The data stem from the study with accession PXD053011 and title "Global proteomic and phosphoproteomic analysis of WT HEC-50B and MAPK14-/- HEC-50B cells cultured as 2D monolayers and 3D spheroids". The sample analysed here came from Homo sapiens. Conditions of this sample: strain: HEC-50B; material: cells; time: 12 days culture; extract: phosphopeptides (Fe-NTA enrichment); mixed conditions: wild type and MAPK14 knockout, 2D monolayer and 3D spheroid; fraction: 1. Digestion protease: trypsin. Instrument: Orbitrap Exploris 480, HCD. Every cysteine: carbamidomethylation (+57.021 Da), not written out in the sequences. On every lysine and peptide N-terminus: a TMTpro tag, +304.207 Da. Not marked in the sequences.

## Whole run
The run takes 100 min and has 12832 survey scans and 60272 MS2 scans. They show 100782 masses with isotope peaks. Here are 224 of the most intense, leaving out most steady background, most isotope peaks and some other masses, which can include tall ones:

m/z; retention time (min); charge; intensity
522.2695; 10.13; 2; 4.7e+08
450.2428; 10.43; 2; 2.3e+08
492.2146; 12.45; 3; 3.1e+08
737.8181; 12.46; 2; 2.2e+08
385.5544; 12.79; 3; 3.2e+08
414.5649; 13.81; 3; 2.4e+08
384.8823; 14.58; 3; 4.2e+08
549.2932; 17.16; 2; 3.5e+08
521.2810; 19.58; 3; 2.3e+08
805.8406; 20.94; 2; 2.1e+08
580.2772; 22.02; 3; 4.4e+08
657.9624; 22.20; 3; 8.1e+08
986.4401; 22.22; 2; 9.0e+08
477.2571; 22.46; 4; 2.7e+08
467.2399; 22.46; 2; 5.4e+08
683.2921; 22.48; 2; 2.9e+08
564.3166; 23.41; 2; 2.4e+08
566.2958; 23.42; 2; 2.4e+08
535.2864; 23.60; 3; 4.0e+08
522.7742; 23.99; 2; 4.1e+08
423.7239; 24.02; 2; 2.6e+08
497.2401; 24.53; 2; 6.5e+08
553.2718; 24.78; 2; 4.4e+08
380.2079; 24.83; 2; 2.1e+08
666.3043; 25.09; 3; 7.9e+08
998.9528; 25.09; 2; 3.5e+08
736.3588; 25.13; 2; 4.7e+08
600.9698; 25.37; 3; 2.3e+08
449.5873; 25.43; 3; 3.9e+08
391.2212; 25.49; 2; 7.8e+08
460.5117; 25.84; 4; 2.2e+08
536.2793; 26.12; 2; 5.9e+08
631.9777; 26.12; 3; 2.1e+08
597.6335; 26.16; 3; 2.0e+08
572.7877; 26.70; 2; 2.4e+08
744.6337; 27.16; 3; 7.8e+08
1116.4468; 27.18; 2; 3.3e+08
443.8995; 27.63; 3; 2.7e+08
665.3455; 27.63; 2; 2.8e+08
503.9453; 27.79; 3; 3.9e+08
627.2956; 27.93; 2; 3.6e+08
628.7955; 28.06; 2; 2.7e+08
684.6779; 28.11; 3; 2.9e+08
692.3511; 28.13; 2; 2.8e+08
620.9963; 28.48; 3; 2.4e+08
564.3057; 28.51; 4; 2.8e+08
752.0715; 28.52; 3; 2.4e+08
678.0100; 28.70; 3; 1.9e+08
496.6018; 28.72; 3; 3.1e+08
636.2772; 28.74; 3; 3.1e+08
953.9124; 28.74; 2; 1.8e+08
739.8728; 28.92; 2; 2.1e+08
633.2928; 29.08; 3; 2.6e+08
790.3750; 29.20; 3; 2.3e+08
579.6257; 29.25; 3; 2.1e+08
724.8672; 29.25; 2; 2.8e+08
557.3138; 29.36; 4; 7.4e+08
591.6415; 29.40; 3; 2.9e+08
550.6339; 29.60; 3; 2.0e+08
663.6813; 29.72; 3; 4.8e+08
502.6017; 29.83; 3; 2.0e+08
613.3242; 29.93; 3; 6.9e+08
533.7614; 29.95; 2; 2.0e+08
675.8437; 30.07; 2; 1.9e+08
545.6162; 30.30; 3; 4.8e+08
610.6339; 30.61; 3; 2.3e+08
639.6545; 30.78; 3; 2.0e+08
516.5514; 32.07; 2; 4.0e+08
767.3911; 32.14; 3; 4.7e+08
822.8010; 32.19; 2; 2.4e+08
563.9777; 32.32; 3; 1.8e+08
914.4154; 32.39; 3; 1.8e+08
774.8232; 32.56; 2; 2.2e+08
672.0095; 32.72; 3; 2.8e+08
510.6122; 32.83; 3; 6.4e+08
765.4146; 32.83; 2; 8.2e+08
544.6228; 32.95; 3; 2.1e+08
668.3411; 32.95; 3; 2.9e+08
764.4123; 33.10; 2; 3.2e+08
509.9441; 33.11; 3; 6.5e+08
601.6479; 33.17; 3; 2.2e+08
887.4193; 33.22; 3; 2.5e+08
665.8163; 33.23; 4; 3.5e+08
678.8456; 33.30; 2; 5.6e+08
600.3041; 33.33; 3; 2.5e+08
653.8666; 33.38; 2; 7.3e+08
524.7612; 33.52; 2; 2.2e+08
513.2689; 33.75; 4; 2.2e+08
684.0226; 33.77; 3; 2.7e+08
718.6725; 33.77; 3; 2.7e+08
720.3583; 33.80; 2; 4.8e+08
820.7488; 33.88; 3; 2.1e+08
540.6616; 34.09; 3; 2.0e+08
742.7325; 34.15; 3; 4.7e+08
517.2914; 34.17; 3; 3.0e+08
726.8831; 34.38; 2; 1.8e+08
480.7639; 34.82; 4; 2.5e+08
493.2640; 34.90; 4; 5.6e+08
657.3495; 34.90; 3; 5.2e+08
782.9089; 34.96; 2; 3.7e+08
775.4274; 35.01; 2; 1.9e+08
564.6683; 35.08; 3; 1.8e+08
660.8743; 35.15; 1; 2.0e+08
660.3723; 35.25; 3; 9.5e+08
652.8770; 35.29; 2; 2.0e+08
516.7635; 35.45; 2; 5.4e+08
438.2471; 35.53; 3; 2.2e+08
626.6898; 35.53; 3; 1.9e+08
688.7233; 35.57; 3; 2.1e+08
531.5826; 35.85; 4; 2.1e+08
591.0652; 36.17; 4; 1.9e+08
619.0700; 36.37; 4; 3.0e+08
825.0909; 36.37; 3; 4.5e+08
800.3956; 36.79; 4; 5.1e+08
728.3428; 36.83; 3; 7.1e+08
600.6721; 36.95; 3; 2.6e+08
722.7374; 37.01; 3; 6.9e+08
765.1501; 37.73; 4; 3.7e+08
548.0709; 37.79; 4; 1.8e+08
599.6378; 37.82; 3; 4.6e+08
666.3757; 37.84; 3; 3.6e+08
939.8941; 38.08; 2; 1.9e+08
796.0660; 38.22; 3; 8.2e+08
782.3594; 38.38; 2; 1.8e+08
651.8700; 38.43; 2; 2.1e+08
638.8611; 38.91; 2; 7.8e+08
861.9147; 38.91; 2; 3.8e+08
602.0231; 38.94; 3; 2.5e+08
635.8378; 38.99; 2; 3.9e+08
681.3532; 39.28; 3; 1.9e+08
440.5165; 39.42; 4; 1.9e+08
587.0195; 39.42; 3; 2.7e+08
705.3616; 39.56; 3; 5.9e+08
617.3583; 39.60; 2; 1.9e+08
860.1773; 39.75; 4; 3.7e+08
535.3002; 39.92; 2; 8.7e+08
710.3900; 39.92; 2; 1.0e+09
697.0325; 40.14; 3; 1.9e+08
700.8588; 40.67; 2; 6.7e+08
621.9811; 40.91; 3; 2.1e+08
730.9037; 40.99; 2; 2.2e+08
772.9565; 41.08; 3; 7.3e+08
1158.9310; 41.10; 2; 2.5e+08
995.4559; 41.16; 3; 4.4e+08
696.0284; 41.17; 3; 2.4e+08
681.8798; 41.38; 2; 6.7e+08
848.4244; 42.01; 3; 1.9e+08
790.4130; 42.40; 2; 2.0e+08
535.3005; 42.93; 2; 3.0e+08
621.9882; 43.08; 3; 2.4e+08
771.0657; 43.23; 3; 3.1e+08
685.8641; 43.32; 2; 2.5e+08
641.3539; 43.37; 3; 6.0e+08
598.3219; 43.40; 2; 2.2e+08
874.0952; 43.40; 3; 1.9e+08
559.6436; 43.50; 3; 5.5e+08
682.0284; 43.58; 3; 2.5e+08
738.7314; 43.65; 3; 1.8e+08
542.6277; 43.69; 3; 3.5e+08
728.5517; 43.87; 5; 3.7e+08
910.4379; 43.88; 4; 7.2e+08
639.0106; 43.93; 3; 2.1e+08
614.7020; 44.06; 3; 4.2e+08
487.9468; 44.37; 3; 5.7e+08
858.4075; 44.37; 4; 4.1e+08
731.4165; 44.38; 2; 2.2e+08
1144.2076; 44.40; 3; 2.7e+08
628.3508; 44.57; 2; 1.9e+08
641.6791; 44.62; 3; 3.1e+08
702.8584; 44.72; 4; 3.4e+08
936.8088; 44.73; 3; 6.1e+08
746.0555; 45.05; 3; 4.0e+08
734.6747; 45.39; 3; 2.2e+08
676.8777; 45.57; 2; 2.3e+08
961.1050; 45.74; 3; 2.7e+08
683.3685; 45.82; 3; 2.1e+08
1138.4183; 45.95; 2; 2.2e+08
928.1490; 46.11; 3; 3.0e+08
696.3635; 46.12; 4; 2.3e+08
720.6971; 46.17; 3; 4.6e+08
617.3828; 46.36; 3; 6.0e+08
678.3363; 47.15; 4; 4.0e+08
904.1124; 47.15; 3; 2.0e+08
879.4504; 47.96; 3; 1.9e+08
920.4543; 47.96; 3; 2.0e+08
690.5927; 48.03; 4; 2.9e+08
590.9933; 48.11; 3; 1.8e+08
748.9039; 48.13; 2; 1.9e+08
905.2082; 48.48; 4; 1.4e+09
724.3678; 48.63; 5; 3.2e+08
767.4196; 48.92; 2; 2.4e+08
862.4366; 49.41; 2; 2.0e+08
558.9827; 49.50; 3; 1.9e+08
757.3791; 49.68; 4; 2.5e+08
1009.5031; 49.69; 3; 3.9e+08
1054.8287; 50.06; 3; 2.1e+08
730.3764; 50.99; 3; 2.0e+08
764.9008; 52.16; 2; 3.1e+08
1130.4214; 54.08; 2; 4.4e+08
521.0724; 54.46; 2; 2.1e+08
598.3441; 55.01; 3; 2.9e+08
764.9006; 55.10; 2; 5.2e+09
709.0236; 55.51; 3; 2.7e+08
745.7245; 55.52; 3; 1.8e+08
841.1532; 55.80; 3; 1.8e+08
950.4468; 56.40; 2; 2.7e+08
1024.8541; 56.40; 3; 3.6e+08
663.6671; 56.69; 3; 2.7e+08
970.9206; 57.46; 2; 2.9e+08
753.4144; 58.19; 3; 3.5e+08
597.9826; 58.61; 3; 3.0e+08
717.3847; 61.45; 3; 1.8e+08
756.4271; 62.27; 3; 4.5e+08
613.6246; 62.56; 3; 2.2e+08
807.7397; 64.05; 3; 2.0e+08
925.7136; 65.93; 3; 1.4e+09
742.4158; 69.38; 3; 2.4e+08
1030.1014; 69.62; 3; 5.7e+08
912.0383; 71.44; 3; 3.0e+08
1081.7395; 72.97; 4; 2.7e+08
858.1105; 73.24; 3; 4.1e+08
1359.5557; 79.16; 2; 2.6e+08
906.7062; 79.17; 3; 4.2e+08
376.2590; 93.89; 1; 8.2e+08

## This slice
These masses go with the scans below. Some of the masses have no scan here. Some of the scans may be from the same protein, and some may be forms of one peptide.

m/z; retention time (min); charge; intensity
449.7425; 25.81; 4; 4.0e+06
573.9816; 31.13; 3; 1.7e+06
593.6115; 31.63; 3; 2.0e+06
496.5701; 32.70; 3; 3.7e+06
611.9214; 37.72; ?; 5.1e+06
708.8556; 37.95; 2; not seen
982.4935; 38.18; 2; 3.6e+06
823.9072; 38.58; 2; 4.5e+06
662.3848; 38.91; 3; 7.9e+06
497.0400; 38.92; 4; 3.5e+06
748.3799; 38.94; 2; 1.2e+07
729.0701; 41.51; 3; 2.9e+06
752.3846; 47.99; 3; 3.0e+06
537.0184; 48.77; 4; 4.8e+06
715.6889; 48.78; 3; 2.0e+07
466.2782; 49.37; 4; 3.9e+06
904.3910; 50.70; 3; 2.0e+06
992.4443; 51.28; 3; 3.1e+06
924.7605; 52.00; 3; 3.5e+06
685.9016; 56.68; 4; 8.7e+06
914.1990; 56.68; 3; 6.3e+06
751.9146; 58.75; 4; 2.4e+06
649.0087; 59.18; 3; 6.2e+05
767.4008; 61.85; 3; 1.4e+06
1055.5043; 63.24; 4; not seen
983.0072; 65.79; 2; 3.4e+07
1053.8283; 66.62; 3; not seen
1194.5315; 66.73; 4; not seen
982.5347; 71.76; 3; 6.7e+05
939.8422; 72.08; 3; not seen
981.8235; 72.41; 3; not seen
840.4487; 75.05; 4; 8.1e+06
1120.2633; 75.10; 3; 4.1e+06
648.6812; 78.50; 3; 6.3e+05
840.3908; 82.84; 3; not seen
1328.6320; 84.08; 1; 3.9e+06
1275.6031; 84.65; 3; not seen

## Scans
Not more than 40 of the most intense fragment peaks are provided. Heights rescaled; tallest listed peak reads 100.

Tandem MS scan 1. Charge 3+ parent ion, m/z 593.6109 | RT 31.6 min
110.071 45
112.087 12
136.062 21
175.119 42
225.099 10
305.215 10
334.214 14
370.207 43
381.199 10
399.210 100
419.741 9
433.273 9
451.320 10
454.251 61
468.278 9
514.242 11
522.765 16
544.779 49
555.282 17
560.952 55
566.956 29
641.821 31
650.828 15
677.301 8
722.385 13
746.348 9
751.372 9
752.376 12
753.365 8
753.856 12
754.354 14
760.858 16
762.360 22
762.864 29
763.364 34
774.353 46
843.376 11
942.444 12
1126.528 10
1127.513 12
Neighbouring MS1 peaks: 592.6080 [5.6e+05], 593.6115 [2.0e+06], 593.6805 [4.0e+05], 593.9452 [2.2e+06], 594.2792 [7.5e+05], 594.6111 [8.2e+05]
Top candidate: YRDVS(+79.97)PYDHSR
Confidence in the match: very strong, 99%
Source protein: Tyrosine-protein phosphatase non-receptor type 2 (PTPN2, P17706)
Peak identities: 110.071 immonium H, 112.087 immonium R-NH3, 175.119 y1, 225.099 internal HS, 305.215 cleaved tag, 370.207 b3^2, 381.199 y3-H2O, 399.210 y3, 419.741 b4^2, 454.251 b5-H3PO4^2, 468.278 b1, 514.242 y4, 560.952 precursor-H3PO4^3, 641.821 b8-H3PO4^2, 677.301 y5, 722.385 b3-NH3, 774.353 y6, 843.376 y7-H3PO4, 942.444 y8-H3PO4

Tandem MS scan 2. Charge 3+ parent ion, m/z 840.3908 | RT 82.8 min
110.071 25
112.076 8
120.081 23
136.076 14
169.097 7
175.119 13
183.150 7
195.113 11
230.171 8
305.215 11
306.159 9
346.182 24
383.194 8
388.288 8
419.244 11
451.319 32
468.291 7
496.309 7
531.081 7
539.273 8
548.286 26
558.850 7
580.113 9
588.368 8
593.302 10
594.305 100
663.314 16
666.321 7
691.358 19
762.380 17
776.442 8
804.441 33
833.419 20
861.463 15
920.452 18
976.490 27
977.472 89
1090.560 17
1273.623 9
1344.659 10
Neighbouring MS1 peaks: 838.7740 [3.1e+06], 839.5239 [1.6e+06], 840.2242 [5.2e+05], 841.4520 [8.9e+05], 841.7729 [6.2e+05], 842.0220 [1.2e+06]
Top candidate: SSDPLGDTAS(+79.97)NLGSAVDELMR
Confidence in the match: very strong, 99%
Source protein: E3 ubiquitin-protein ligase HUWE1 (HUWE1, Q7Z6Z7)
Peak identities: 175.119 y1, 305.215 cleaved tag, 306.159 y2, 383.194 internal DPLG, 419.244 y3, 548.286 y4, 594.305 b3, 663.314 y5, 691.358 b4, 762.380 y6, 776.442 a5, 804.441 b5, 833.419 y7, 861.463 b6, 920.452 y8, 976.490 b7, 977.472 y9, 1090.560 y10, 1273.623 y12-H3PO4, 1344.659 y13-H3PO4

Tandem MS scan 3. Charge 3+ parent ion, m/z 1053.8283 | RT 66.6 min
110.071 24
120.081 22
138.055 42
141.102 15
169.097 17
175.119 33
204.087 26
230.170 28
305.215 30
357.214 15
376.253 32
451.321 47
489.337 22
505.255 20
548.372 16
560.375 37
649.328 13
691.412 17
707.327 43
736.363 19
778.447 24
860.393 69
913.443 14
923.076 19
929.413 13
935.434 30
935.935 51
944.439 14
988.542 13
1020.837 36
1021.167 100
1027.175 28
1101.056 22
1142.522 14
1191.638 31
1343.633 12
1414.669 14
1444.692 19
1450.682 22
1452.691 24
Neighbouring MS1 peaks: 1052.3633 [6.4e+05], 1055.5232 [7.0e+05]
Top candidate: AIAMSLGQDIPMDQRAES(+79.97)PEEVACR at M+1
Confidence in the match: strong, 90%
Source protein: E3 ubiquitin-protein ligase HUWE1 (HUWE1, Q7Z6Z7)
Peak identities: 175.119 y1, 305.215 cleaved tag, 376.253 b1, 489.337 b2, 505.255 y4, 560.375 b3, 691.412 b4, 707.327 y12-H3PO4^2, 778.447 b5, 860.393 y7, 929.413 y8-H3PO4, 935.434 y16-H3PO4^2, 935.935 y16-H3PO4^2+i, 1020.837 precursor-H3PO4^3, 1021.167 precursor-H3PO4^3+i, 1101.056 b18-H3PO4^2, 1191.638 b9

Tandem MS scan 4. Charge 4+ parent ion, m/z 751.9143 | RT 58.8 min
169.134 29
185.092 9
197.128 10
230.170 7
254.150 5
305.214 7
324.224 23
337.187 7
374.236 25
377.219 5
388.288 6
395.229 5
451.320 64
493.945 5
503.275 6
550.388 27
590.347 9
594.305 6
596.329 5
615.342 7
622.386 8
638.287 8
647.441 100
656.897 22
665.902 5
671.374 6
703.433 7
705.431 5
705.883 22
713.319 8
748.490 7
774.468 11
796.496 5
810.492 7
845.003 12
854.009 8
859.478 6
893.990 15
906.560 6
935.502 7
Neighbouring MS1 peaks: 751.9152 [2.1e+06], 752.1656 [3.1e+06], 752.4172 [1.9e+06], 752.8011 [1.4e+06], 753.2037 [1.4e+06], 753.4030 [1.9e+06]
Top candidate: S(+79.97)PSGPVKS(+79.97)PPLSPVGTTPVK
Confidence in the match: moderate, 65%
Other contenders: S(+79.97)PSGPVKSPPLS(+79.97)PVGTTPVK [very weak, 20%]
Localization is not certain.
Source protein: Ashwin (C2orf49, Q9BVC5)
Peak identities for the leading candidate: 169.134 internal PV-CO, 185.092 internal PS, 197.128 internal PV, 254.150 internal GPV, 305.214 cleaved tag, 324.224 y3^2, 395.229 internal PPLS, 451.320 y1, 550.388 y2, 615.342 b4-H3PO4, 622.386 b7-H3PO4^2, 638.287 b3-H2O, 647.441 y3, 671.374 b7^2, 705.883 b8-H3PO4^2, 713.319 b4, 748.490 y4, 859.478 b11-H3PO4^2, 906.560 y6

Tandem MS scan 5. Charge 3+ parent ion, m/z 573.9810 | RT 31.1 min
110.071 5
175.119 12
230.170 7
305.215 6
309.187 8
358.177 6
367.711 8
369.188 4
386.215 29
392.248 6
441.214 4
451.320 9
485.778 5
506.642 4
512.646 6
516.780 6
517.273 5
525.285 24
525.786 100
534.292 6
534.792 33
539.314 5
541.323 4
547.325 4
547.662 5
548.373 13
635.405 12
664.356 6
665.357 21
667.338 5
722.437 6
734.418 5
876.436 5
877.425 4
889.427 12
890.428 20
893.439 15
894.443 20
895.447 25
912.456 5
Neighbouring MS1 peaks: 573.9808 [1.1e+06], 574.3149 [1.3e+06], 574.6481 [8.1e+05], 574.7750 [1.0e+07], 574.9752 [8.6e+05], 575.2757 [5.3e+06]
Top candidate: SRS(+79.97)PSVSPSK
Confidence in the match: moderate, 70%
Source protein: Syndetin (VPS50, Q96JG6), if the peptide is right
Peak identities: 305.215 cleaved tag, 309.187 b3-H3PO4^2, 358.177 b3^2, 392.248 b1, 441.214 b5-H2O^2, 451.320 y1, 541.323 precursor-H3PO4^3, 635.405 y3, 722.437 y4

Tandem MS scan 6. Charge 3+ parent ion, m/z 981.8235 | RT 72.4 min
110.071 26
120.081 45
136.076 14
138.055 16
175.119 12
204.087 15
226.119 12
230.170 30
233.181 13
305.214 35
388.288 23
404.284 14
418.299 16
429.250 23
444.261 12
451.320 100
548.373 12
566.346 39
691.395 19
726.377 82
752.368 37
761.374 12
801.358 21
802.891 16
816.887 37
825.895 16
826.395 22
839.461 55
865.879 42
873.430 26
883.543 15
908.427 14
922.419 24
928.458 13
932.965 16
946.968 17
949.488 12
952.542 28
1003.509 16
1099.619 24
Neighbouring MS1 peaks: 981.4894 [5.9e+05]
Top candidate: VNRNS(+79.97)GSCLGGDEIFLLCDK at M+1
Confidence in the match: strong, 90%
Other contenders: VNRNSGS(+79.97)CLGGDEIFLLCDK at M+1 [very weak, 10%]
Localization is not certain.
Source protein: Transcription factor p65 (RELA, Q04206)
Peak identities for the leading candidate: 120.081 immonium F, 305.214 cleaved tag, 404.284 b1, 429.250 b5-H3PO4^2, 451.320 y1, 566.346 y2, 726.377 y3, 752.368 b12-H3PO4^2, 801.358 b12^2, 816.887 b13-H3PO4^2, 839.461 y4, 865.879 b13^2, 873.430 b14-H3PO4^2, 922.419 b14^2, 946.968 b15-H3PO4^2, 952.542 y5, 1003.509 b16-H3PO4^2, 1099.619 y6

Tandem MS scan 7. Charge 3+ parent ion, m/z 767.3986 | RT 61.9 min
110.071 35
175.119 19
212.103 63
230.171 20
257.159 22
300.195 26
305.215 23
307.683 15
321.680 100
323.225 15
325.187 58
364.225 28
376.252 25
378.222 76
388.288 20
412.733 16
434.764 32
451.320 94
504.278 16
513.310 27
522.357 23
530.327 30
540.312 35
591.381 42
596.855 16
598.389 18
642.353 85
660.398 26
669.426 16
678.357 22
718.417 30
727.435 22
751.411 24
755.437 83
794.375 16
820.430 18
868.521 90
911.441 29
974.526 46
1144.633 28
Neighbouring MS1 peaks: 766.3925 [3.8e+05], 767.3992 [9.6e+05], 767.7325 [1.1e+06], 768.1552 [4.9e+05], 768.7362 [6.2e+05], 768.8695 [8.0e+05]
Top candidate: AHEILPNLVCCS(+79.97)AK
Confidence in the match: very strong, 99%
Source protein: T-complex protein 1 subunit theta (CCT8, P50990)
Peak identities: 110.071 immonium H, 212.103 internal PN, 257.159 b2^2, 305.215 cleaved tag, 321.680 b3^2, 325.187 internal LPN, 376.252 b1, 378.222 b4^2, 434.764 b5^2, 451.320 y1, 513.310 b2, 522.357 y2, 540.312 b7^2, 591.381 y3-H3PO4, 596.855 b8^2, 642.353 b3, 751.411 y4-H3PO4, 755.437 b4, 868.521 b5, 911.441 y5-H3PO4

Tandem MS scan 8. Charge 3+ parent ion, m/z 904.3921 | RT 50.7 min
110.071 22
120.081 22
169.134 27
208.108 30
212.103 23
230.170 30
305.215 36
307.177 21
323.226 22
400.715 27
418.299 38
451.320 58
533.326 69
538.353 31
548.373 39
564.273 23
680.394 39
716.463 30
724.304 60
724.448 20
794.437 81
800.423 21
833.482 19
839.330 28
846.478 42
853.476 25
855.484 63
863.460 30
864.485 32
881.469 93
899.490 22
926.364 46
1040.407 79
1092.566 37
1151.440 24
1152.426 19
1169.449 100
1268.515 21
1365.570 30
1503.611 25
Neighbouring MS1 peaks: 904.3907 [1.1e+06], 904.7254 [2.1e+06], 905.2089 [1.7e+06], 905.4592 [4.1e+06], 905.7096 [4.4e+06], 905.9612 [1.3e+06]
Top candidate: LDFNSPGGSS(+79.97)PVENSDCSTNSR
Confidence in the match: strong, 90%
Other contenders: LDFNSPGGS(+79.97)SPVENSDCSTNSR [very weak, 5%]
Localization is not certain.
Source protein: Little elongation complex subunit 1 (ICE1, Q9Y2F5)
Peak identities for the leading candidate: 120.081 immonium F, 212.103 internal PGG, 305.215 cleaved tag, 418.299 b1, 533.326 b2, 564.273 y5, 680.394 b3, 724.304 y6, 794.437 b4, 839.330 y7, 853.476 a5, 863.460 b5-H2O, 881.469 b5, 926.364 y8, 1040.407 y9, 1092.566 b8, 1151.440 y10-H2O, 1152.426 y10-NH3, 1169.449 y10, 1268.515 y11, 1365.570 y12

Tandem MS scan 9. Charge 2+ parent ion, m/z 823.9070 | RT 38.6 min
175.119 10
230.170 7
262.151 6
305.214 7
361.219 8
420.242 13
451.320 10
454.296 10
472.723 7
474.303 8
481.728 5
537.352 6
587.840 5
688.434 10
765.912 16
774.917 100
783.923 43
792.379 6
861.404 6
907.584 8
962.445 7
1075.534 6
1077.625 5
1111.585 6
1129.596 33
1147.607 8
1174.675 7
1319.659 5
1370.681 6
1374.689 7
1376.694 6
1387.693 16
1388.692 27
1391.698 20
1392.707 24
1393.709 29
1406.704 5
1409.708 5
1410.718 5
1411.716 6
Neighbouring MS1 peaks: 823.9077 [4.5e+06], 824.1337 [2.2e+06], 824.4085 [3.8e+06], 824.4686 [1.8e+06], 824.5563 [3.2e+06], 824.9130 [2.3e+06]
Top candidate: DGGSGNS(+79.97)TIIVSR
Confidence in the match: strong, 90%
Other contenders: DGGS(+79.97)GNSTIIVSR [very weak, 5%]
Localization is not certain.
Source protein: E3 ubiquitin-protein ligase HUWE1 (HUWE1, Q7Z6Z7)
Peak identities for the leading candidate: 175.119 y1, 262.151 y2, 305.214 cleaved tag, 361.219 y3, 420.242 b1, 474.303 y4, 688.434 y6, 774.917 precursor-H3PO4^2, 792.379 b6, 861.404 b7-H3PO4, 962.445 b8-H3PO4, 1075.534 b9-H3PO4, 1129.596 y12-H3PO4

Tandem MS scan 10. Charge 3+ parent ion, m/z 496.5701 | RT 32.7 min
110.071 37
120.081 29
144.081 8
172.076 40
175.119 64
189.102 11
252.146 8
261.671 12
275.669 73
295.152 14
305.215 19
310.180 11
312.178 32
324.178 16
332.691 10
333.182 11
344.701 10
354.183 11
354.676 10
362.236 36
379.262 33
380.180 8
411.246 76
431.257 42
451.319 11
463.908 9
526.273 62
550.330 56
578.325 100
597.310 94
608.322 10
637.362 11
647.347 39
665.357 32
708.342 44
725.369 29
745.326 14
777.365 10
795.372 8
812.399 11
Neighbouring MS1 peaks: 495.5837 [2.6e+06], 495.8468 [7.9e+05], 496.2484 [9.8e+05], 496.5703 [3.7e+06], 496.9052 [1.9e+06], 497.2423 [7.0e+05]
Top candidate: GS(+79.97)FSQADVHR
Confidence in the match: very strong, 99%
Source protein: Transcription factor p65 (RELA, Q04206)
Peak identities: 110.071 immonium H, 120.081 immonium F, 175.119 y1, 295.152 y2-NH3, 305.215 cleaved tag, 312.178 y2, 354.183 y6-H2O^2, 354.676 y6-NH3^2, 362.236 b1, 411.246 y3, 431.257 b2-H3PO4, 463.908 precursor-H3PO4^3, 526.273 y4, 578.325 b3-H3PO4, 597.310 y5, 665.357 b4-H3PO4, 708.342 y6-NH3, 725.369 y6, 745.326 b4-H2O, 795.372 y7-NH3, 812.399 y7

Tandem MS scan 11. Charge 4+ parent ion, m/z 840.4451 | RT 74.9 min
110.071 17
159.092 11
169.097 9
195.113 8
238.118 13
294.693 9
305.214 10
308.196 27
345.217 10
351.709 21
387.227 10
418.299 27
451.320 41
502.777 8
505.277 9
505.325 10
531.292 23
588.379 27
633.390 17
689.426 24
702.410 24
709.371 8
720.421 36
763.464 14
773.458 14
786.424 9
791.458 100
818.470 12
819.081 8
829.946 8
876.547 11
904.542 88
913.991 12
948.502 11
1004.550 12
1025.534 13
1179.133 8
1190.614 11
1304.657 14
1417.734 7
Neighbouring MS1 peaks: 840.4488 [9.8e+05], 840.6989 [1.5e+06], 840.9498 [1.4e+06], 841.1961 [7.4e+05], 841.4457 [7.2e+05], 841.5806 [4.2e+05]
Top candidate: ISQSALPPLPGS(+79.97)PAIQINGEWETHK
Confidence in the match: very strong, 99%
Source protein: Rho GTPase-activating protein 12 (ARHGAP12, Q8IWW6)
Peak identities: 110.071 immonium H, 159.092 immonium W, 169.097 internal PA, 195.113 internal PP, 294.693 y2^2, 305.214 cleaved tag, 308.196 internal LPP, 345.217 y3^2, 418.299 b1, 451.320 y1, 502.777 y5^2, 505.325 b2, 588.379 y2, 633.390 b3, 689.426 y3, 702.410 b4-H2O, 709.371 y9^2, 720.421 b4, 763.464 a5, 791.458 b5, 818.470 y4, 819.081 y19^3, 829.946 y11^2, 876.547 a6, 904.542 b6, 913.991 y13^2, 948.502 y14-H3PO4^2, 1004.550 y5, 1025.534 y16-H3PO4^2, 1179.133 y19-H3PO4^2, 1190.614 y7, 1304.657 y8, 1417.734 y9

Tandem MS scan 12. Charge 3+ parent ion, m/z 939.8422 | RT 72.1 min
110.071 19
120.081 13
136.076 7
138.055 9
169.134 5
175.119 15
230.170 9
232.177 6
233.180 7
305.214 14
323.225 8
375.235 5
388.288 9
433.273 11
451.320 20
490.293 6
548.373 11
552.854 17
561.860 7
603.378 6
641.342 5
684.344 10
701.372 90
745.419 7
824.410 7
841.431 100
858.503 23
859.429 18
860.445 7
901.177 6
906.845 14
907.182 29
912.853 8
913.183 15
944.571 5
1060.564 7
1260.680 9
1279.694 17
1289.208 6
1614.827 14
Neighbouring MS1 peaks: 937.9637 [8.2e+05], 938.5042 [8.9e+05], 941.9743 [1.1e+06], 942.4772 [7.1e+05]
Top candidate: QGLKS(+79.97)PQESLSDLGAIESLR at M+1
Confidence in the match: very strong, 99%
Source protein: Syndetin (VPS50, Q96JG6)
Peak identities: 175.119 y1, 305.214 cleaved tag, 375.235 y3, 433.273 b1, 490.293 b2, 552.854 b5-H3PO4^2, 603.378 b3, 745.419 y7, 858.503 y8, 906.845 precursor-H3PO4^3, 907.182 precursor-H3PO4^3+i, 1060.564 y10, 1260.680 y12, 1614.827 y15

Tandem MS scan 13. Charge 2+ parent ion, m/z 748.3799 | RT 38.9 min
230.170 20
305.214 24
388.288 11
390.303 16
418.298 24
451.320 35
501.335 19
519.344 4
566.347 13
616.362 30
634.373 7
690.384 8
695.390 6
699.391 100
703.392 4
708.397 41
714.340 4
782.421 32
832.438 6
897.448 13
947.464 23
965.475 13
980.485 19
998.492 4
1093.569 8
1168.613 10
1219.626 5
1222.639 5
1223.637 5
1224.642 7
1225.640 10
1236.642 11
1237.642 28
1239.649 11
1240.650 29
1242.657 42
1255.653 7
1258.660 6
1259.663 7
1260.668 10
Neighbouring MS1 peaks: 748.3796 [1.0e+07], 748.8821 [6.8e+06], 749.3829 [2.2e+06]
Top candidate: IT(+79.97)DSEDK
Confidence in the match: very strong, 98%
Source protein: Basigin (BSG, P35613)
Peak identities: 305.214 cleaved tag, 390.303 a1, 418.298 b1, 451.320 y1, 501.335 b2-H3PO4, 566.347 y2, 616.362 b3-H3PO4, 695.390 y3, 699.391 precursor-H3PO4^2, 703.392 b4-H3PO4, 714.340 b3, 782.421 y4, 832.438 b5-H3PO4, 897.448 y5, 947.464 b6-H3PO4, 980.485 y6-H3PO4

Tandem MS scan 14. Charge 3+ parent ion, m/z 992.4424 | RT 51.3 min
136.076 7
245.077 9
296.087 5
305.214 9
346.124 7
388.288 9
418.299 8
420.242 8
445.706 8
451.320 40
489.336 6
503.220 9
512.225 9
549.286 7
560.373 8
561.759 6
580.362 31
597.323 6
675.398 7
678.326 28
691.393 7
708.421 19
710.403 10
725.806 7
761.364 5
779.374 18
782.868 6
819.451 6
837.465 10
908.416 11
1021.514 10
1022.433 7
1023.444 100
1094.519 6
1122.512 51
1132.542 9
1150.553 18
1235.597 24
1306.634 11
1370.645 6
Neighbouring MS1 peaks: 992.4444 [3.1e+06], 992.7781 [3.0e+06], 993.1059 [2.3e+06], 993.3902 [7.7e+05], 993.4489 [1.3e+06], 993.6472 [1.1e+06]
Top candidate: DEETEDVLASNGYES(+79.97)DEQEK
Confidence in the match: very strong, 98%
Source protein: Syndetin (VPS50, Q96JG6)
Peak identities: 136.076 immonium Y, 245.077 internal ED, 305.214 cleaved tag, 346.124 internal TED, 420.242 b1, 451.320 y1, 549.286 b2, 580.362 y2, 678.326 b3, 691.393 y3-NH3, 708.421 y3, 725.806 y9-H2O^2, 761.364 b4-H2O, 779.374 b4, 819.451 y4-H2O, 837.465 y4, 908.416 b5, 1021.514 y6-H3PO4, 1023.444 b6, 1094.519 a7, 1122.512 b7, 1150.553 y7-H3PO4, 1235.597 b8, 1306.634 b9, 1370.645 y9-H3PO4

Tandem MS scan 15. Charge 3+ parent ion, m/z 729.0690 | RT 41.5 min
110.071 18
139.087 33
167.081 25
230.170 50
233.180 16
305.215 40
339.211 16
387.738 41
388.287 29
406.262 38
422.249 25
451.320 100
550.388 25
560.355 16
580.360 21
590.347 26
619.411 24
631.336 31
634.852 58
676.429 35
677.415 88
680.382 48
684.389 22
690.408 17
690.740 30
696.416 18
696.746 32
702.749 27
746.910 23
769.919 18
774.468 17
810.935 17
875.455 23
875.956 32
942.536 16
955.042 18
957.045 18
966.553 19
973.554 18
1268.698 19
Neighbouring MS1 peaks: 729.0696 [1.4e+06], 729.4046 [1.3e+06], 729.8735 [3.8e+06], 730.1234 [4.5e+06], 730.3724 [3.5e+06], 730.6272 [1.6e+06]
Top candidate: KETEGDVTS(+79.97)VK
Confidence in the match: strong, 95%
Source protein: T-complex protein 1 subunit theta (CCT8, P50990)
Peak identities: 305.215 cleaved tag, 451.320 y1, 550.388 y2, 619.411 y3-H3PO4, 634.852 b6^2, 684.389 b7^2, 696.416 precursor-H3PO4^3, 696.746 precursor-H3PO4^3+i, 1268.698 b6

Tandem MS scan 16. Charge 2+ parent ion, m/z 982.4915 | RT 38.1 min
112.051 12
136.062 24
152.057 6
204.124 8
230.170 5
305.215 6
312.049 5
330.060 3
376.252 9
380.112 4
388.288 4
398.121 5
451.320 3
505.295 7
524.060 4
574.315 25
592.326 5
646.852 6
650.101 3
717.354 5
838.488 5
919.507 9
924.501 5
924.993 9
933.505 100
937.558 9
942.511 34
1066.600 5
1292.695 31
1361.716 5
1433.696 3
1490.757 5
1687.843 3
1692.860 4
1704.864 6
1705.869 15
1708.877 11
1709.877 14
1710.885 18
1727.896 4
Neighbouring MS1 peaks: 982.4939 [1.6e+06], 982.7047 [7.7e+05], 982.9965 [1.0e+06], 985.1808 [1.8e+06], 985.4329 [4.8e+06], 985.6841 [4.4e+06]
Top candidate: AES(+79.97)PEEVACRK
Confidence in the match: very strong, 99%
Source protein: E3 ubiquitin-protein ligase HUWE1 (HUWE1, Q7Z6Z7)
Peak identities: 305.215 cleaved tag, 376.252 b1, 451.320 y1, 505.295 b2, 574.315 b3-H3PO4, 646.852 y8^2, 838.488 y4, 933.505 precursor-H3PO4^2, 937.558 y5, 1066.600 y6, 1292.695 y8, 1361.716 y9-H3PO4, 1490.757 y10-H3PO4

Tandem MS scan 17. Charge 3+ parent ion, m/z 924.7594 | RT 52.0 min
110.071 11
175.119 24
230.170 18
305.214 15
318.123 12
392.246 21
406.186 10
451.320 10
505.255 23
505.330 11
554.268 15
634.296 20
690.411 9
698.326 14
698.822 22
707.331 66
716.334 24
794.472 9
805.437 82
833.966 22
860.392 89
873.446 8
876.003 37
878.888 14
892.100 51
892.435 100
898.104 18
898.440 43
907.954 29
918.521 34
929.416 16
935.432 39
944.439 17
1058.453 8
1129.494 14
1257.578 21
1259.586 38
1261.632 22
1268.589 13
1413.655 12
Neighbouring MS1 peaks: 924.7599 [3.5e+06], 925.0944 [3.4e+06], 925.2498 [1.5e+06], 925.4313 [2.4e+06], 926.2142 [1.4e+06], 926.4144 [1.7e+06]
Top candidate: SLGQDIPMDQRAES(+79.97)PEEVACR
Confidence in the match: very strong, 99%
Source protein: E3 ubiquitin-protein ligase HUWE1 (HUWE1, Q7Z6Z7)
Peak identities: 175.119 y1, 305.214 cleaved tag, 318.123 y2-NH3, 392.246 b1, 406.186 y3, 505.255 y4, 505.330 b2, 634.296 y5, 690.411 b4, 707.331 y12-H3PO4^2, 805.437 b5, 860.392 y7, 873.446 b13^2, 878.888 y15-H3PO4^2, 892.100 precursor-H3PO4^3, 892.435 precursor-H3PO4^3+i, 907.954 b14-H3PO4^2, 918.521 b6, 929.416 y8-H3PO4, 935.432 y16-H3PO4^2, 1058.453 y9-H3PO4, 1129.494 y10-H3PO4, 1261.632 b9, 1413.655 y12-H3PO4

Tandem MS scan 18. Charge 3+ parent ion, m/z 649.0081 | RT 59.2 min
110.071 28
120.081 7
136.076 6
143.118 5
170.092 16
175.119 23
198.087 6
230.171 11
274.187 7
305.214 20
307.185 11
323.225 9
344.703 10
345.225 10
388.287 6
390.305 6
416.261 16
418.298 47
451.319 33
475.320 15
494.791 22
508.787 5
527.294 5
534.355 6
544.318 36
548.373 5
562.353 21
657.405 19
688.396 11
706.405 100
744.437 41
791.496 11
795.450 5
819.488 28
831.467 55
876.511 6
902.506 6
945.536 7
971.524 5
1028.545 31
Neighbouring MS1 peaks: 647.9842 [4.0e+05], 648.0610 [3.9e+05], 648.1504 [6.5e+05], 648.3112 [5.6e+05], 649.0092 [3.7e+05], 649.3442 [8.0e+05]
Top candidate: LGSSGLGS(+79.97)ASSIQAAVR
Confidence in the match: very strong, 99%
Source protein: E3 ubiquitin-protein ligase HUWE1 (HUWE1, Q7Z6Z7)
Peak identities: 175.119 y1, 274.187 y2, 305.214 cleaved tag, 345.225 y3, 390.305 a1, 416.261 y4, 418.298 b1, 475.320 b2, 527.294 y5-NH3, 534.355 a3, 544.318 y5, 562.353 b3, 657.405 y6, 688.396 b5-H2O, 706.405 b5, 744.437 y7, 791.496 a6, 819.488 b6, 831.467 y8, 876.511 b7, 902.506 y9, 945.536 b8-H3PO4, 971.524 y10-H3PO4, 1028.545 y11-H3PO4

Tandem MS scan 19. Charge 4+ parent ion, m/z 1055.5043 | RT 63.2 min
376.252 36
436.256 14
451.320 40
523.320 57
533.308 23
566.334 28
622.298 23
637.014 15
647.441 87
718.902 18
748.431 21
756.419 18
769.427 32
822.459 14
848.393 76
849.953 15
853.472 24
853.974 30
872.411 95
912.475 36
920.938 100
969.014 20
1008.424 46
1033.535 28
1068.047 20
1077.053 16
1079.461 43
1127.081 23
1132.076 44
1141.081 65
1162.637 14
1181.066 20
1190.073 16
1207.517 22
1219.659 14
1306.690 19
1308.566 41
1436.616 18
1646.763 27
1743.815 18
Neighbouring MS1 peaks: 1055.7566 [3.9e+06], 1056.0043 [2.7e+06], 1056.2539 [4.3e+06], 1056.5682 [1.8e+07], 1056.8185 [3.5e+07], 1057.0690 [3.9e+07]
Top candidate: AFPQLGGRPGPEGEGS(+79.97)LESQPPPLQTQACPESSCLR
Confidence in the match: very strong, 99%
Source protein: Protein HEXIM1 (HEXIM1, O94992)
Peak identities: 376.252 b1, 436.256 internal PPLQ, 523.320 b2, 533.308 internal PPPLQ, 566.334 b8^2, 622.298 y5, 748.431 b4, 756.419 b12^2, 848.393 y7, 872.411 y15^2, 912.475 b16-H3PO4^2, 920.938 y16^2, 969.014 b17-H3PO4^2, 1008.424 y8, 1033.535 b18-H3PO4^2, 1077.053 b19-H3PO4^2, 1079.461 y9, 1141.081 b20-H3PO4^2, 1181.066 b20-H2O^2, 1190.073 b20^2, 1207.517 y10, 1308.566 y11, 1436.616 y12, 1646.763 y14, 1743.815 y15

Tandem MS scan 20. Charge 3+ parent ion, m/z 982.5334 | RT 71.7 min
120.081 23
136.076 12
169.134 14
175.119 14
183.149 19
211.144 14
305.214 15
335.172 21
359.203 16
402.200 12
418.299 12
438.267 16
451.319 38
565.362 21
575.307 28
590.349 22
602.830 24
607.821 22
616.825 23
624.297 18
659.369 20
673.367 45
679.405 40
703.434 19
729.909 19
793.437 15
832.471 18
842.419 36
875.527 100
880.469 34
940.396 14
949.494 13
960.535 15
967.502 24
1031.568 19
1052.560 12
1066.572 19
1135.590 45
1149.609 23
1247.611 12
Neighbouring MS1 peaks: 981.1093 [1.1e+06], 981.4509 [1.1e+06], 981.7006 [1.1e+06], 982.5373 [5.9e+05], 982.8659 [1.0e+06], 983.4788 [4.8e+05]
Top candidate: LSNSSSSVS(+79.97)PLILSSNLPVNNK
Confidence in the match: strong, 90%
Source protein: Ashwin (C2orf49, Q9BVC5)
Peak identities: 183.149 internal PL-CO, 211.144 internal PL, 305.214 cleaved tag, 402.200 internal LSSN, 418.299 b1, 438.267 y5^2, 451.319 y1, 565.362 y2, 679.405 y3, 793.437 b5, 875.527 y5, 880.469 b6, 949.494 b7-H2O, 967.502 b7, 1066.572 b8, 1135.590 b9-H3PO4

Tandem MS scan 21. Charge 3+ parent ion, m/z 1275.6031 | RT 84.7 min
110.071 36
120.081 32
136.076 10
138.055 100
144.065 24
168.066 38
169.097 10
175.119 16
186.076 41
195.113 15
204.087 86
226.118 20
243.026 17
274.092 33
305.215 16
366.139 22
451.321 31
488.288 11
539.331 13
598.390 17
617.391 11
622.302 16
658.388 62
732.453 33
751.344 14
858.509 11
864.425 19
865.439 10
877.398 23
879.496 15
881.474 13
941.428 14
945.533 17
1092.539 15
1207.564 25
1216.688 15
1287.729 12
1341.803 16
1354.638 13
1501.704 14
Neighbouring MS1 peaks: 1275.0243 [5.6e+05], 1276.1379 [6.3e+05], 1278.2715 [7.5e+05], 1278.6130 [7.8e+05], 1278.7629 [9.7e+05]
Top candidate: SDDELLDDFFHDQSTATS(+79.97)QAGTLSSIPTALTR at M+1
Confidence in the match: weak, 40%
Other contenders: SDDELLDDFFHDQS(+79.97)TATSQAGTLSSIPTALTR at M+1 [very weak, 20%]; SDDELLDDFFHDQSTAT(+79.97)SQAGTLSSIPTALTR at M+1 [very weak, 20%]; SDDELLDDFFHDQST(+79.97)ATSQAGTLSSIPTALTR at M+1 [very weak, 10%]
Localization is not certain.
Source protein: E3 ubiquitin-protein ligase HUWE1 (HUWE1, Q7Z6Z7)
Peak identities for the leading candidate: 110.071 immonium H, 120.081 immonium F, 175.119 y1, 305.215 cleaved tag, 622.302 b3, 658.388 y6, 751.344 b4, 858.509 y8, 864.425 b5, 877.398 b12^2, 941.428 b13^2, 945.533 y9, 1092.539 b7, 1207.564 b8, 1216.688 y12, 1287.729 y13, 1354.638 b9, 1501.704 b10

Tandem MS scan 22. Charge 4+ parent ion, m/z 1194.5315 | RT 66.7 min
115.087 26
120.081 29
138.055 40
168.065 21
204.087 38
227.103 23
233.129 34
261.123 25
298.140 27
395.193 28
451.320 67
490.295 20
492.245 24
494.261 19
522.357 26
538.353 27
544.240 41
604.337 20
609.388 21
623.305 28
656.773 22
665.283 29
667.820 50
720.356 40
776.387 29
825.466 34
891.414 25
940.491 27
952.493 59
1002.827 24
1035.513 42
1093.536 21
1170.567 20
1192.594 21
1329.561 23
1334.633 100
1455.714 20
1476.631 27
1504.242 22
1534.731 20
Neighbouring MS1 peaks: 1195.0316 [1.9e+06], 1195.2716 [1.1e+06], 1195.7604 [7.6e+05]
Top candidate: GQNGDDS(+79.97)S(+79.97)AGGDFPPPAEVEPTPEAELLAQPCHDSEASK
Confidence in the match: weak, 60%
Other contenders: GQNGDDS(+79.97)SAGGDFPPPAEVEPT(+79.97)PEAELLAQPCHDSEASK [very weak, 15%]; GQNGDDSS(+79.97)AGGDFPPPAEVEPT(+79.97)PEAELLAQPCHDSEASK [very weak, 10%]
Localization is not certain.
Source protein: Protein HEXIM1 (HEXIM1, O94992)
Peak identities for the leading candidate: 120.081 immonium F, 227.103 internal EP, 298.140 internal PAE, 395.193 internal PPAE, 451.320 y1, 490.295 b2, 492.245 internal PPPAE, 494.261 internal PPAEV, 538.353 y2, 604.337 b3, 609.388 y3, 623.305 internal PPAEVE, 667.820 y9^2, 776.387 b5, 825.466 y5, 891.414 b6, 940.491 y6, 1002.827 y25^3, 1093.536 y17^2, 1192.594 y19^2, 1334.633 y9

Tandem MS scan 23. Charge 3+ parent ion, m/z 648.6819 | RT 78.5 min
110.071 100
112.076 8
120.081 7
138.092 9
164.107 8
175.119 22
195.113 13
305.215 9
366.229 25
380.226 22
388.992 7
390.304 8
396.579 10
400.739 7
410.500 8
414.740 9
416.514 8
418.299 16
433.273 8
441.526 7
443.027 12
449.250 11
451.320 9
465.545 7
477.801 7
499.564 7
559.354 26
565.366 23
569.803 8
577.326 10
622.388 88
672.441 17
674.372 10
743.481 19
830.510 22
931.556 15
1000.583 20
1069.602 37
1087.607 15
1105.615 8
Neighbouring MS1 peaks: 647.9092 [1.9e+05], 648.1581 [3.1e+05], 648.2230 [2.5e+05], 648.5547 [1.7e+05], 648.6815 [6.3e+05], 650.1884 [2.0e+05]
Top candidate: LFGHSS(+79.97)TSALSAILR
Confidence in the match: weak, 55%
Other contenders: LFGHS(+79.97)STSALSAILR [weak, 40%]
Localization is not certain.
Source protein: E3 ubiquitin-protein ligase HUWE1 (HUWE1, Q7Z6Z7)
Peak identities for the leading candidate: 110.071 immonium H, 120.081 immonium F, 175.119 y1, 305.215 cleaved tag, 380.226 b4^2, 390.304 a1, 414.740 b5-H2O^2, 418.299 b1, 559.354 y5, 565.366 b2, 622.388 b3, 672.441 y6, 743.481 y7, 830.510 y8, 931.556 y9, 1000.583 y10-H3PO4, 1087.607 y11-H3PO4

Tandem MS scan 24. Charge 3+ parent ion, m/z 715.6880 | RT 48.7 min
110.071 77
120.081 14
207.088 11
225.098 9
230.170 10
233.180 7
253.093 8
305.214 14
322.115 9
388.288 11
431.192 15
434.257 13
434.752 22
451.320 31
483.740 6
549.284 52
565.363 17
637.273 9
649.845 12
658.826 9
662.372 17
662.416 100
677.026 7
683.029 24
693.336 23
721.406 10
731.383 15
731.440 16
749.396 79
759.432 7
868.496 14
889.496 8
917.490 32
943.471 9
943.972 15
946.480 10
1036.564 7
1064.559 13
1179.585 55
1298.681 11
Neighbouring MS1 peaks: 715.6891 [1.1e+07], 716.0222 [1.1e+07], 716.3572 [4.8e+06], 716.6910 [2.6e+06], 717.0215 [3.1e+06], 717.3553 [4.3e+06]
Top candidate: EDLSPAFDHS(+79.97)PNK
Confidence in the match: very strong, 99%
Source protein: Tyrosine-protein phosphatase non-receptor type 2 (PTPN2, P17706)
Peak identities: 110.071 immonium H, 120.081 immonium F, 225.098 internal DH-CO, 253.093 internal DH, 305.214 cleaved tag, 431.192 internal PAFD, 434.257 b1, 434.752 y5-H3PO4^2, 451.320 y1, 483.740 y5^2, 549.284 b2, 565.363 y2, 649.845 y9-H3PO4^2, 658.826 b9^2, 662.372 b3, 662.416 y3, 683.029 precursor-H3PO4^3, 693.336 b10-H3PO4^2, 721.406 a4, 731.383 b4-H2O, 731.440 y4-H3PO4, 749.396 b4, 868.496 y5-H3PO4, 889.496 a6, 917.490 b6, 1036.564 a7, 1064.559 b7, 1179.585 b8, 1298.681 y9-H3PO4

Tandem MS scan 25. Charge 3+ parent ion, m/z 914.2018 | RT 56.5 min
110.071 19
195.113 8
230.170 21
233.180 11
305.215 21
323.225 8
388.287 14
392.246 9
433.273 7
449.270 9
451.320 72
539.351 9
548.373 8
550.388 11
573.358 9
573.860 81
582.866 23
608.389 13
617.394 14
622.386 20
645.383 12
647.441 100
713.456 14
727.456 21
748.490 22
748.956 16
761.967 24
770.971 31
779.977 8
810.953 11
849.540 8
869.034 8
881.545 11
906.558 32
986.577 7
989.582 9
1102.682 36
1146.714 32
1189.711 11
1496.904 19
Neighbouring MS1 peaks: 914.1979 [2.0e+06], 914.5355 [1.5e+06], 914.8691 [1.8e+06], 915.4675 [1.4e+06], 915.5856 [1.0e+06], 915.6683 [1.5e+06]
Top candidate: SGPVKS(+79.97)PPLSPVGTTPVK
Confidence in the match: very strong, 99%
Source protein: Ashwin (C2orf49, Q9BVC5)
Peak identities: 195.113 internal PP, 305.215 cleaved tag, 392.246 b1, 449.270 b2, 451.320 y1, 539.351 b5^2, 550.388 y2, 573.860 b6-H3PO4^2, 617.394 a4, 622.386 b7-H3PO4^2, 645.383 b4, 647.441 y3, 727.456 b9-H3PO4^2, 748.490 y4, 748.956 y12^2, 770.971 b10-H3PO4^2, 810.953 b10-H2O^2, 849.540 y5, 869.034 b12-H3PO4^2, 881.545 precursor-H3PO4^3, 906.558 y6, 1102.682 y8, 1146.714 b6-H3PO4, 1189.711 y9, 1496.904 y12

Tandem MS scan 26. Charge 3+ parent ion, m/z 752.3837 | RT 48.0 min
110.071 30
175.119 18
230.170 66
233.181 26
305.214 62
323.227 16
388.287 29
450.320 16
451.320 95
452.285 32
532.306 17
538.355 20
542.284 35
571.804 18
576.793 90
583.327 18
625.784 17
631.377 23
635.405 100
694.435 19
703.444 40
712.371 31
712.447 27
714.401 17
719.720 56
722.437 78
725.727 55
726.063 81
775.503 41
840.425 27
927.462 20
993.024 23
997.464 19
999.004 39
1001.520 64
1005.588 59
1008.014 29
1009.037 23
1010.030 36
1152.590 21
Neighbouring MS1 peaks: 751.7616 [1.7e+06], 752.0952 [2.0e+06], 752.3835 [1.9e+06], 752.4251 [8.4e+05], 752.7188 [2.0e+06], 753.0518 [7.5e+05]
Top candidate: FMEQSRS(+79.97)PSVSPSK
Confidence in the match: very strong, 99%
Source protein: Syndetin (VPS50, Q96JG6)
Peak identities: 305.214 cleaved tag, 451.320 y1, 452.285 b1, 538.355 y2, 542.284 b6^2, 576.793 b7-H3PO4^2, 583.327 b2, 625.784 b7^2, 635.405 y3, 712.371 b3, 719.720 precursor-H3PO4^3, 722.437 y4, 840.425 b4, 927.462 b5, 1005.588 y7, 1152.590 b7-H3PO4

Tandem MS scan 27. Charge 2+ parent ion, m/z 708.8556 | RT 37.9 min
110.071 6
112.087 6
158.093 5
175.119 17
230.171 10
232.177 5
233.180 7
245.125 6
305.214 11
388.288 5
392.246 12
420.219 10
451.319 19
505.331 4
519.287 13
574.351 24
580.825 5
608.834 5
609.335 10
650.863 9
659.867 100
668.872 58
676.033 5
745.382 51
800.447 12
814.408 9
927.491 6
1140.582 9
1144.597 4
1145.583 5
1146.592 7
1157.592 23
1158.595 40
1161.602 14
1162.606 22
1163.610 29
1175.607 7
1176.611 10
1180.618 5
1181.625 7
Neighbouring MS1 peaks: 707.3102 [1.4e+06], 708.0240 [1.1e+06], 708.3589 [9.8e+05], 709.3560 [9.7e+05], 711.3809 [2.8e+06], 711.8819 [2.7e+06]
Top candidate: SIS(+79.97)PEVSASR
Confidence in the match: very strong, 99%
Source protein: Little elongation complex subunit 1 (ICE1, Q9Y2F5)
Peak identities: 112.087 immonium R-NH3, 158.093 y1-NH3, 175.119 y1, 245.125 y2-NH3, 305.214 cleaved tag, 392.246 b1, 420.219 y4, 505.331 b2, 519.287 y5, 574.351 b3-H3PO4, 659.867 precursor-H3PO4^2, 745.382 y7, 800.447 b5-H3PO4, 814.408 y8-H3PO4, 927.491 y9-H3PO4

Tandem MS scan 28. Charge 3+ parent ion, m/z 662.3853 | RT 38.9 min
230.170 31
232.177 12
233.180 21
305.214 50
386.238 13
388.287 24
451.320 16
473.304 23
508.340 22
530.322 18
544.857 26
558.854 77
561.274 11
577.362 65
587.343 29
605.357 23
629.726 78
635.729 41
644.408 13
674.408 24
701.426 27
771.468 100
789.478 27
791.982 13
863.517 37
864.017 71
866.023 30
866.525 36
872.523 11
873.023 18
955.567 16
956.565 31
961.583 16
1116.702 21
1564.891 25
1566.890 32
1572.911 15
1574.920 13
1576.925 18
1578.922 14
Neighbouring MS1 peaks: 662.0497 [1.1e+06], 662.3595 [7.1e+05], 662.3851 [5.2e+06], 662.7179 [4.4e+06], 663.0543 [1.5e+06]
Top candidate: PAGGPKPPS(+79.97)GK
Confidence in the match: very strong, 99%
Source protein: T-complex protein 1 subunit theta (CCT8, P50990)
Peak identities: 305.214 cleaved tag, 386.238 y5-H3PO4^2, 451.320 y1, 473.304 b2, 508.340 y2, 530.322 b3, 558.854 b6^2, 577.362 y3-H3PO4, 587.343 b4, 629.726 precursor-H3PO4^3, 644.408 internal GGPK, 674.408 y4-H3PO4, 771.468 y5-H3PO4, 1116.702 b6

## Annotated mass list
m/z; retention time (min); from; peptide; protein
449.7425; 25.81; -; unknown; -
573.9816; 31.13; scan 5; SRS(+79.97)PSVSPSK (uncertain); VPS50, if the peptide is right
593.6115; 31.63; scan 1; YRDVS(+79.97)PYDHSR; PTPN2
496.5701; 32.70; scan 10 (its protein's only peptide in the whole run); GS(+79.97)FSQADVHR; RELA (rests on one peptide)
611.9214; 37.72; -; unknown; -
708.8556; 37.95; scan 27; SIS(+79.97)PEVSASR; ICE1
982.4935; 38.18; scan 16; AES(+79.97)PEEVACRK; HUWE1
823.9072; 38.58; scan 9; DGGSGNS(+79.97)TIIVSR (site uncertain); HUWE1
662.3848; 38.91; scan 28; PAGGPKPPS(+79.97)GK; CCT8
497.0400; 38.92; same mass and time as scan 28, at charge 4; PAGGPKPPS(+79.97)GK; CCT8
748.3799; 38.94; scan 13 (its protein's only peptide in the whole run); IT(+79.97)DSEDK; BSG (rests on one peptide)
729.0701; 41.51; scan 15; KETEGDVTS(+79.97)VK; CCT8
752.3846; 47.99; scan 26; FMEQSRS(+79.97)PSVSPSK; VPS50
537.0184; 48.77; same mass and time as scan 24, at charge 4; EDLSPAFDHS(+79.97)PNK; PTPN2
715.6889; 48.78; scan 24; EDLSPAFDHS(+79.97)PNK; PTPN2
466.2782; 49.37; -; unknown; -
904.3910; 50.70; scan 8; LDFNSPGGSS(+79.97)PVENSDCSTNSR (site uncertain); ICE1
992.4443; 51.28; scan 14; DEETEDVLASNGYES(+79.97)DEQEK; VPS50
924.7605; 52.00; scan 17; SLGQDIPMDQRAES(+79.97)PEEVACR; HUWE1
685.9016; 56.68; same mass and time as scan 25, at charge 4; SGPVKS(+79.97)PPLSPVGTTPVK; C2orf49
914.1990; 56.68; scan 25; SGPVKS(+79.97)PPLSPVGTTPVK; C2orf49
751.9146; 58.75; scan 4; S(+79.97)PSGPVKS(+79.97)PPLSPVGTTPVK (site uncertain); C2orf49
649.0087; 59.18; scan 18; LGSSGLGS(+79.97)ASSIQAAVR; HUWE1
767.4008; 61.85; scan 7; AHEILPNLVCCS(+79.97)AK; CCT8
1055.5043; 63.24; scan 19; AFPQLGGRPGPEGEGS(+79.97)LESQPPPLQTQACPESSCLR; HEXIM1
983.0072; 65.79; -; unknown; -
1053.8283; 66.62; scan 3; AIAMSLGQDIPMDQRAES(+79.97)PEEVACR at M+1; HUWE1
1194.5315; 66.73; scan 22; GQNGDDS(+79.97)S(+79.97)AGGDFPPPAEVEPTPEAELLAQPCHDSEASK (site uncertain); HEXIM1
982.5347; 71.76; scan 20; LSNSSSSVS(+79.97)PLILSSNLPVNNK; C2orf49
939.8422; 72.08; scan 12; QGLKS(+79.97)PQESLSDLGAIESLR at M+1; VPS50
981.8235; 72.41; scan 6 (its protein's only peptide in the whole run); VNRNS(+79.97)GSCLGGDEIFLLCDK at M+1 (site uncertain); RELA (rests on one peptide)
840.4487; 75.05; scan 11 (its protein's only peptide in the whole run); ISQSALPPLPGS(+79.97)PAIQINGEWETHK; ARHGAP12 (rests on one peptide)
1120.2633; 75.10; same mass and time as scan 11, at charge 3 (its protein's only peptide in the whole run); ISQSALPPLPGS(+79.97)PAIQINGEWETHK; ARHGAP12 (rests on one peptide)
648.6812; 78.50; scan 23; LFGHSS(+79.97)TSALSAILR (site uncertain); HUWE1
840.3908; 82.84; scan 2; SSDPLGDTAS(+79.97)NLGSAVDELMR; HUWE1
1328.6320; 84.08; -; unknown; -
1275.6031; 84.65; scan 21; SDDELLDDFFHDQSTATS(+79.97)QAGTLSSIPTALTR at M+1 (site uncertain); HUWE1

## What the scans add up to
- Scans 1 and 24: 2 peptides of Tyrosine-protein phosphatase non-receptor type 2 (PTPN2, P17706). These scans cover residues 48-58 and 295-307 of its 415 residues.
- Scans 2, 3, 9, 16, 17, 18, 21 and 23: 8 peptides of E3 ubiquitin-protein ligase HUWE1 (HUWE1, Q7Z6Z7). These scans cover residues 648-668, 1378-1403, 2359-2371, 2619-2650, 3112-3126 and 3750-3766 of its 4374 residues.
- Scans 4, 20 and 25: 3 peptides of Ashwin (C2orf49, Q9BVC5). These scans cover residues 142-163 and 182-201 of its 232 residues.
- Scans 6 and 10: 2 peptides of Transcription factor p65 (RELA, Q04206). These scans cover residues 199-218 and 237-246 of its 551 residues.
- Scans 7, 15 and 28: 3 peptides of T-complex protein 1 subunit theta (CCT8, P50990). These scans cover residues 139-152, 225-235 and 529-539 of its 548 residues.
- Scans 8 and 27: 2 peptides of Little elongation complex subunit 1 (ICE1, Q9Y2F5). These scans cover residues 923-932 and 935-956 of its 2266 residues.
- Scans 12, 14 and 26: 3 peptides of Syndetin (VPS50, Q96JG6). These scans cover residues 11-30, 488-501 and 532-551 of its 964 residues. Scan 5 may belong here too.
- Scans 19 and 22: 2 peptides of Protein HEXIM1 (HEXIM1, O94992). These scans cover residues 51-86 and 91-129 of its 359 residues.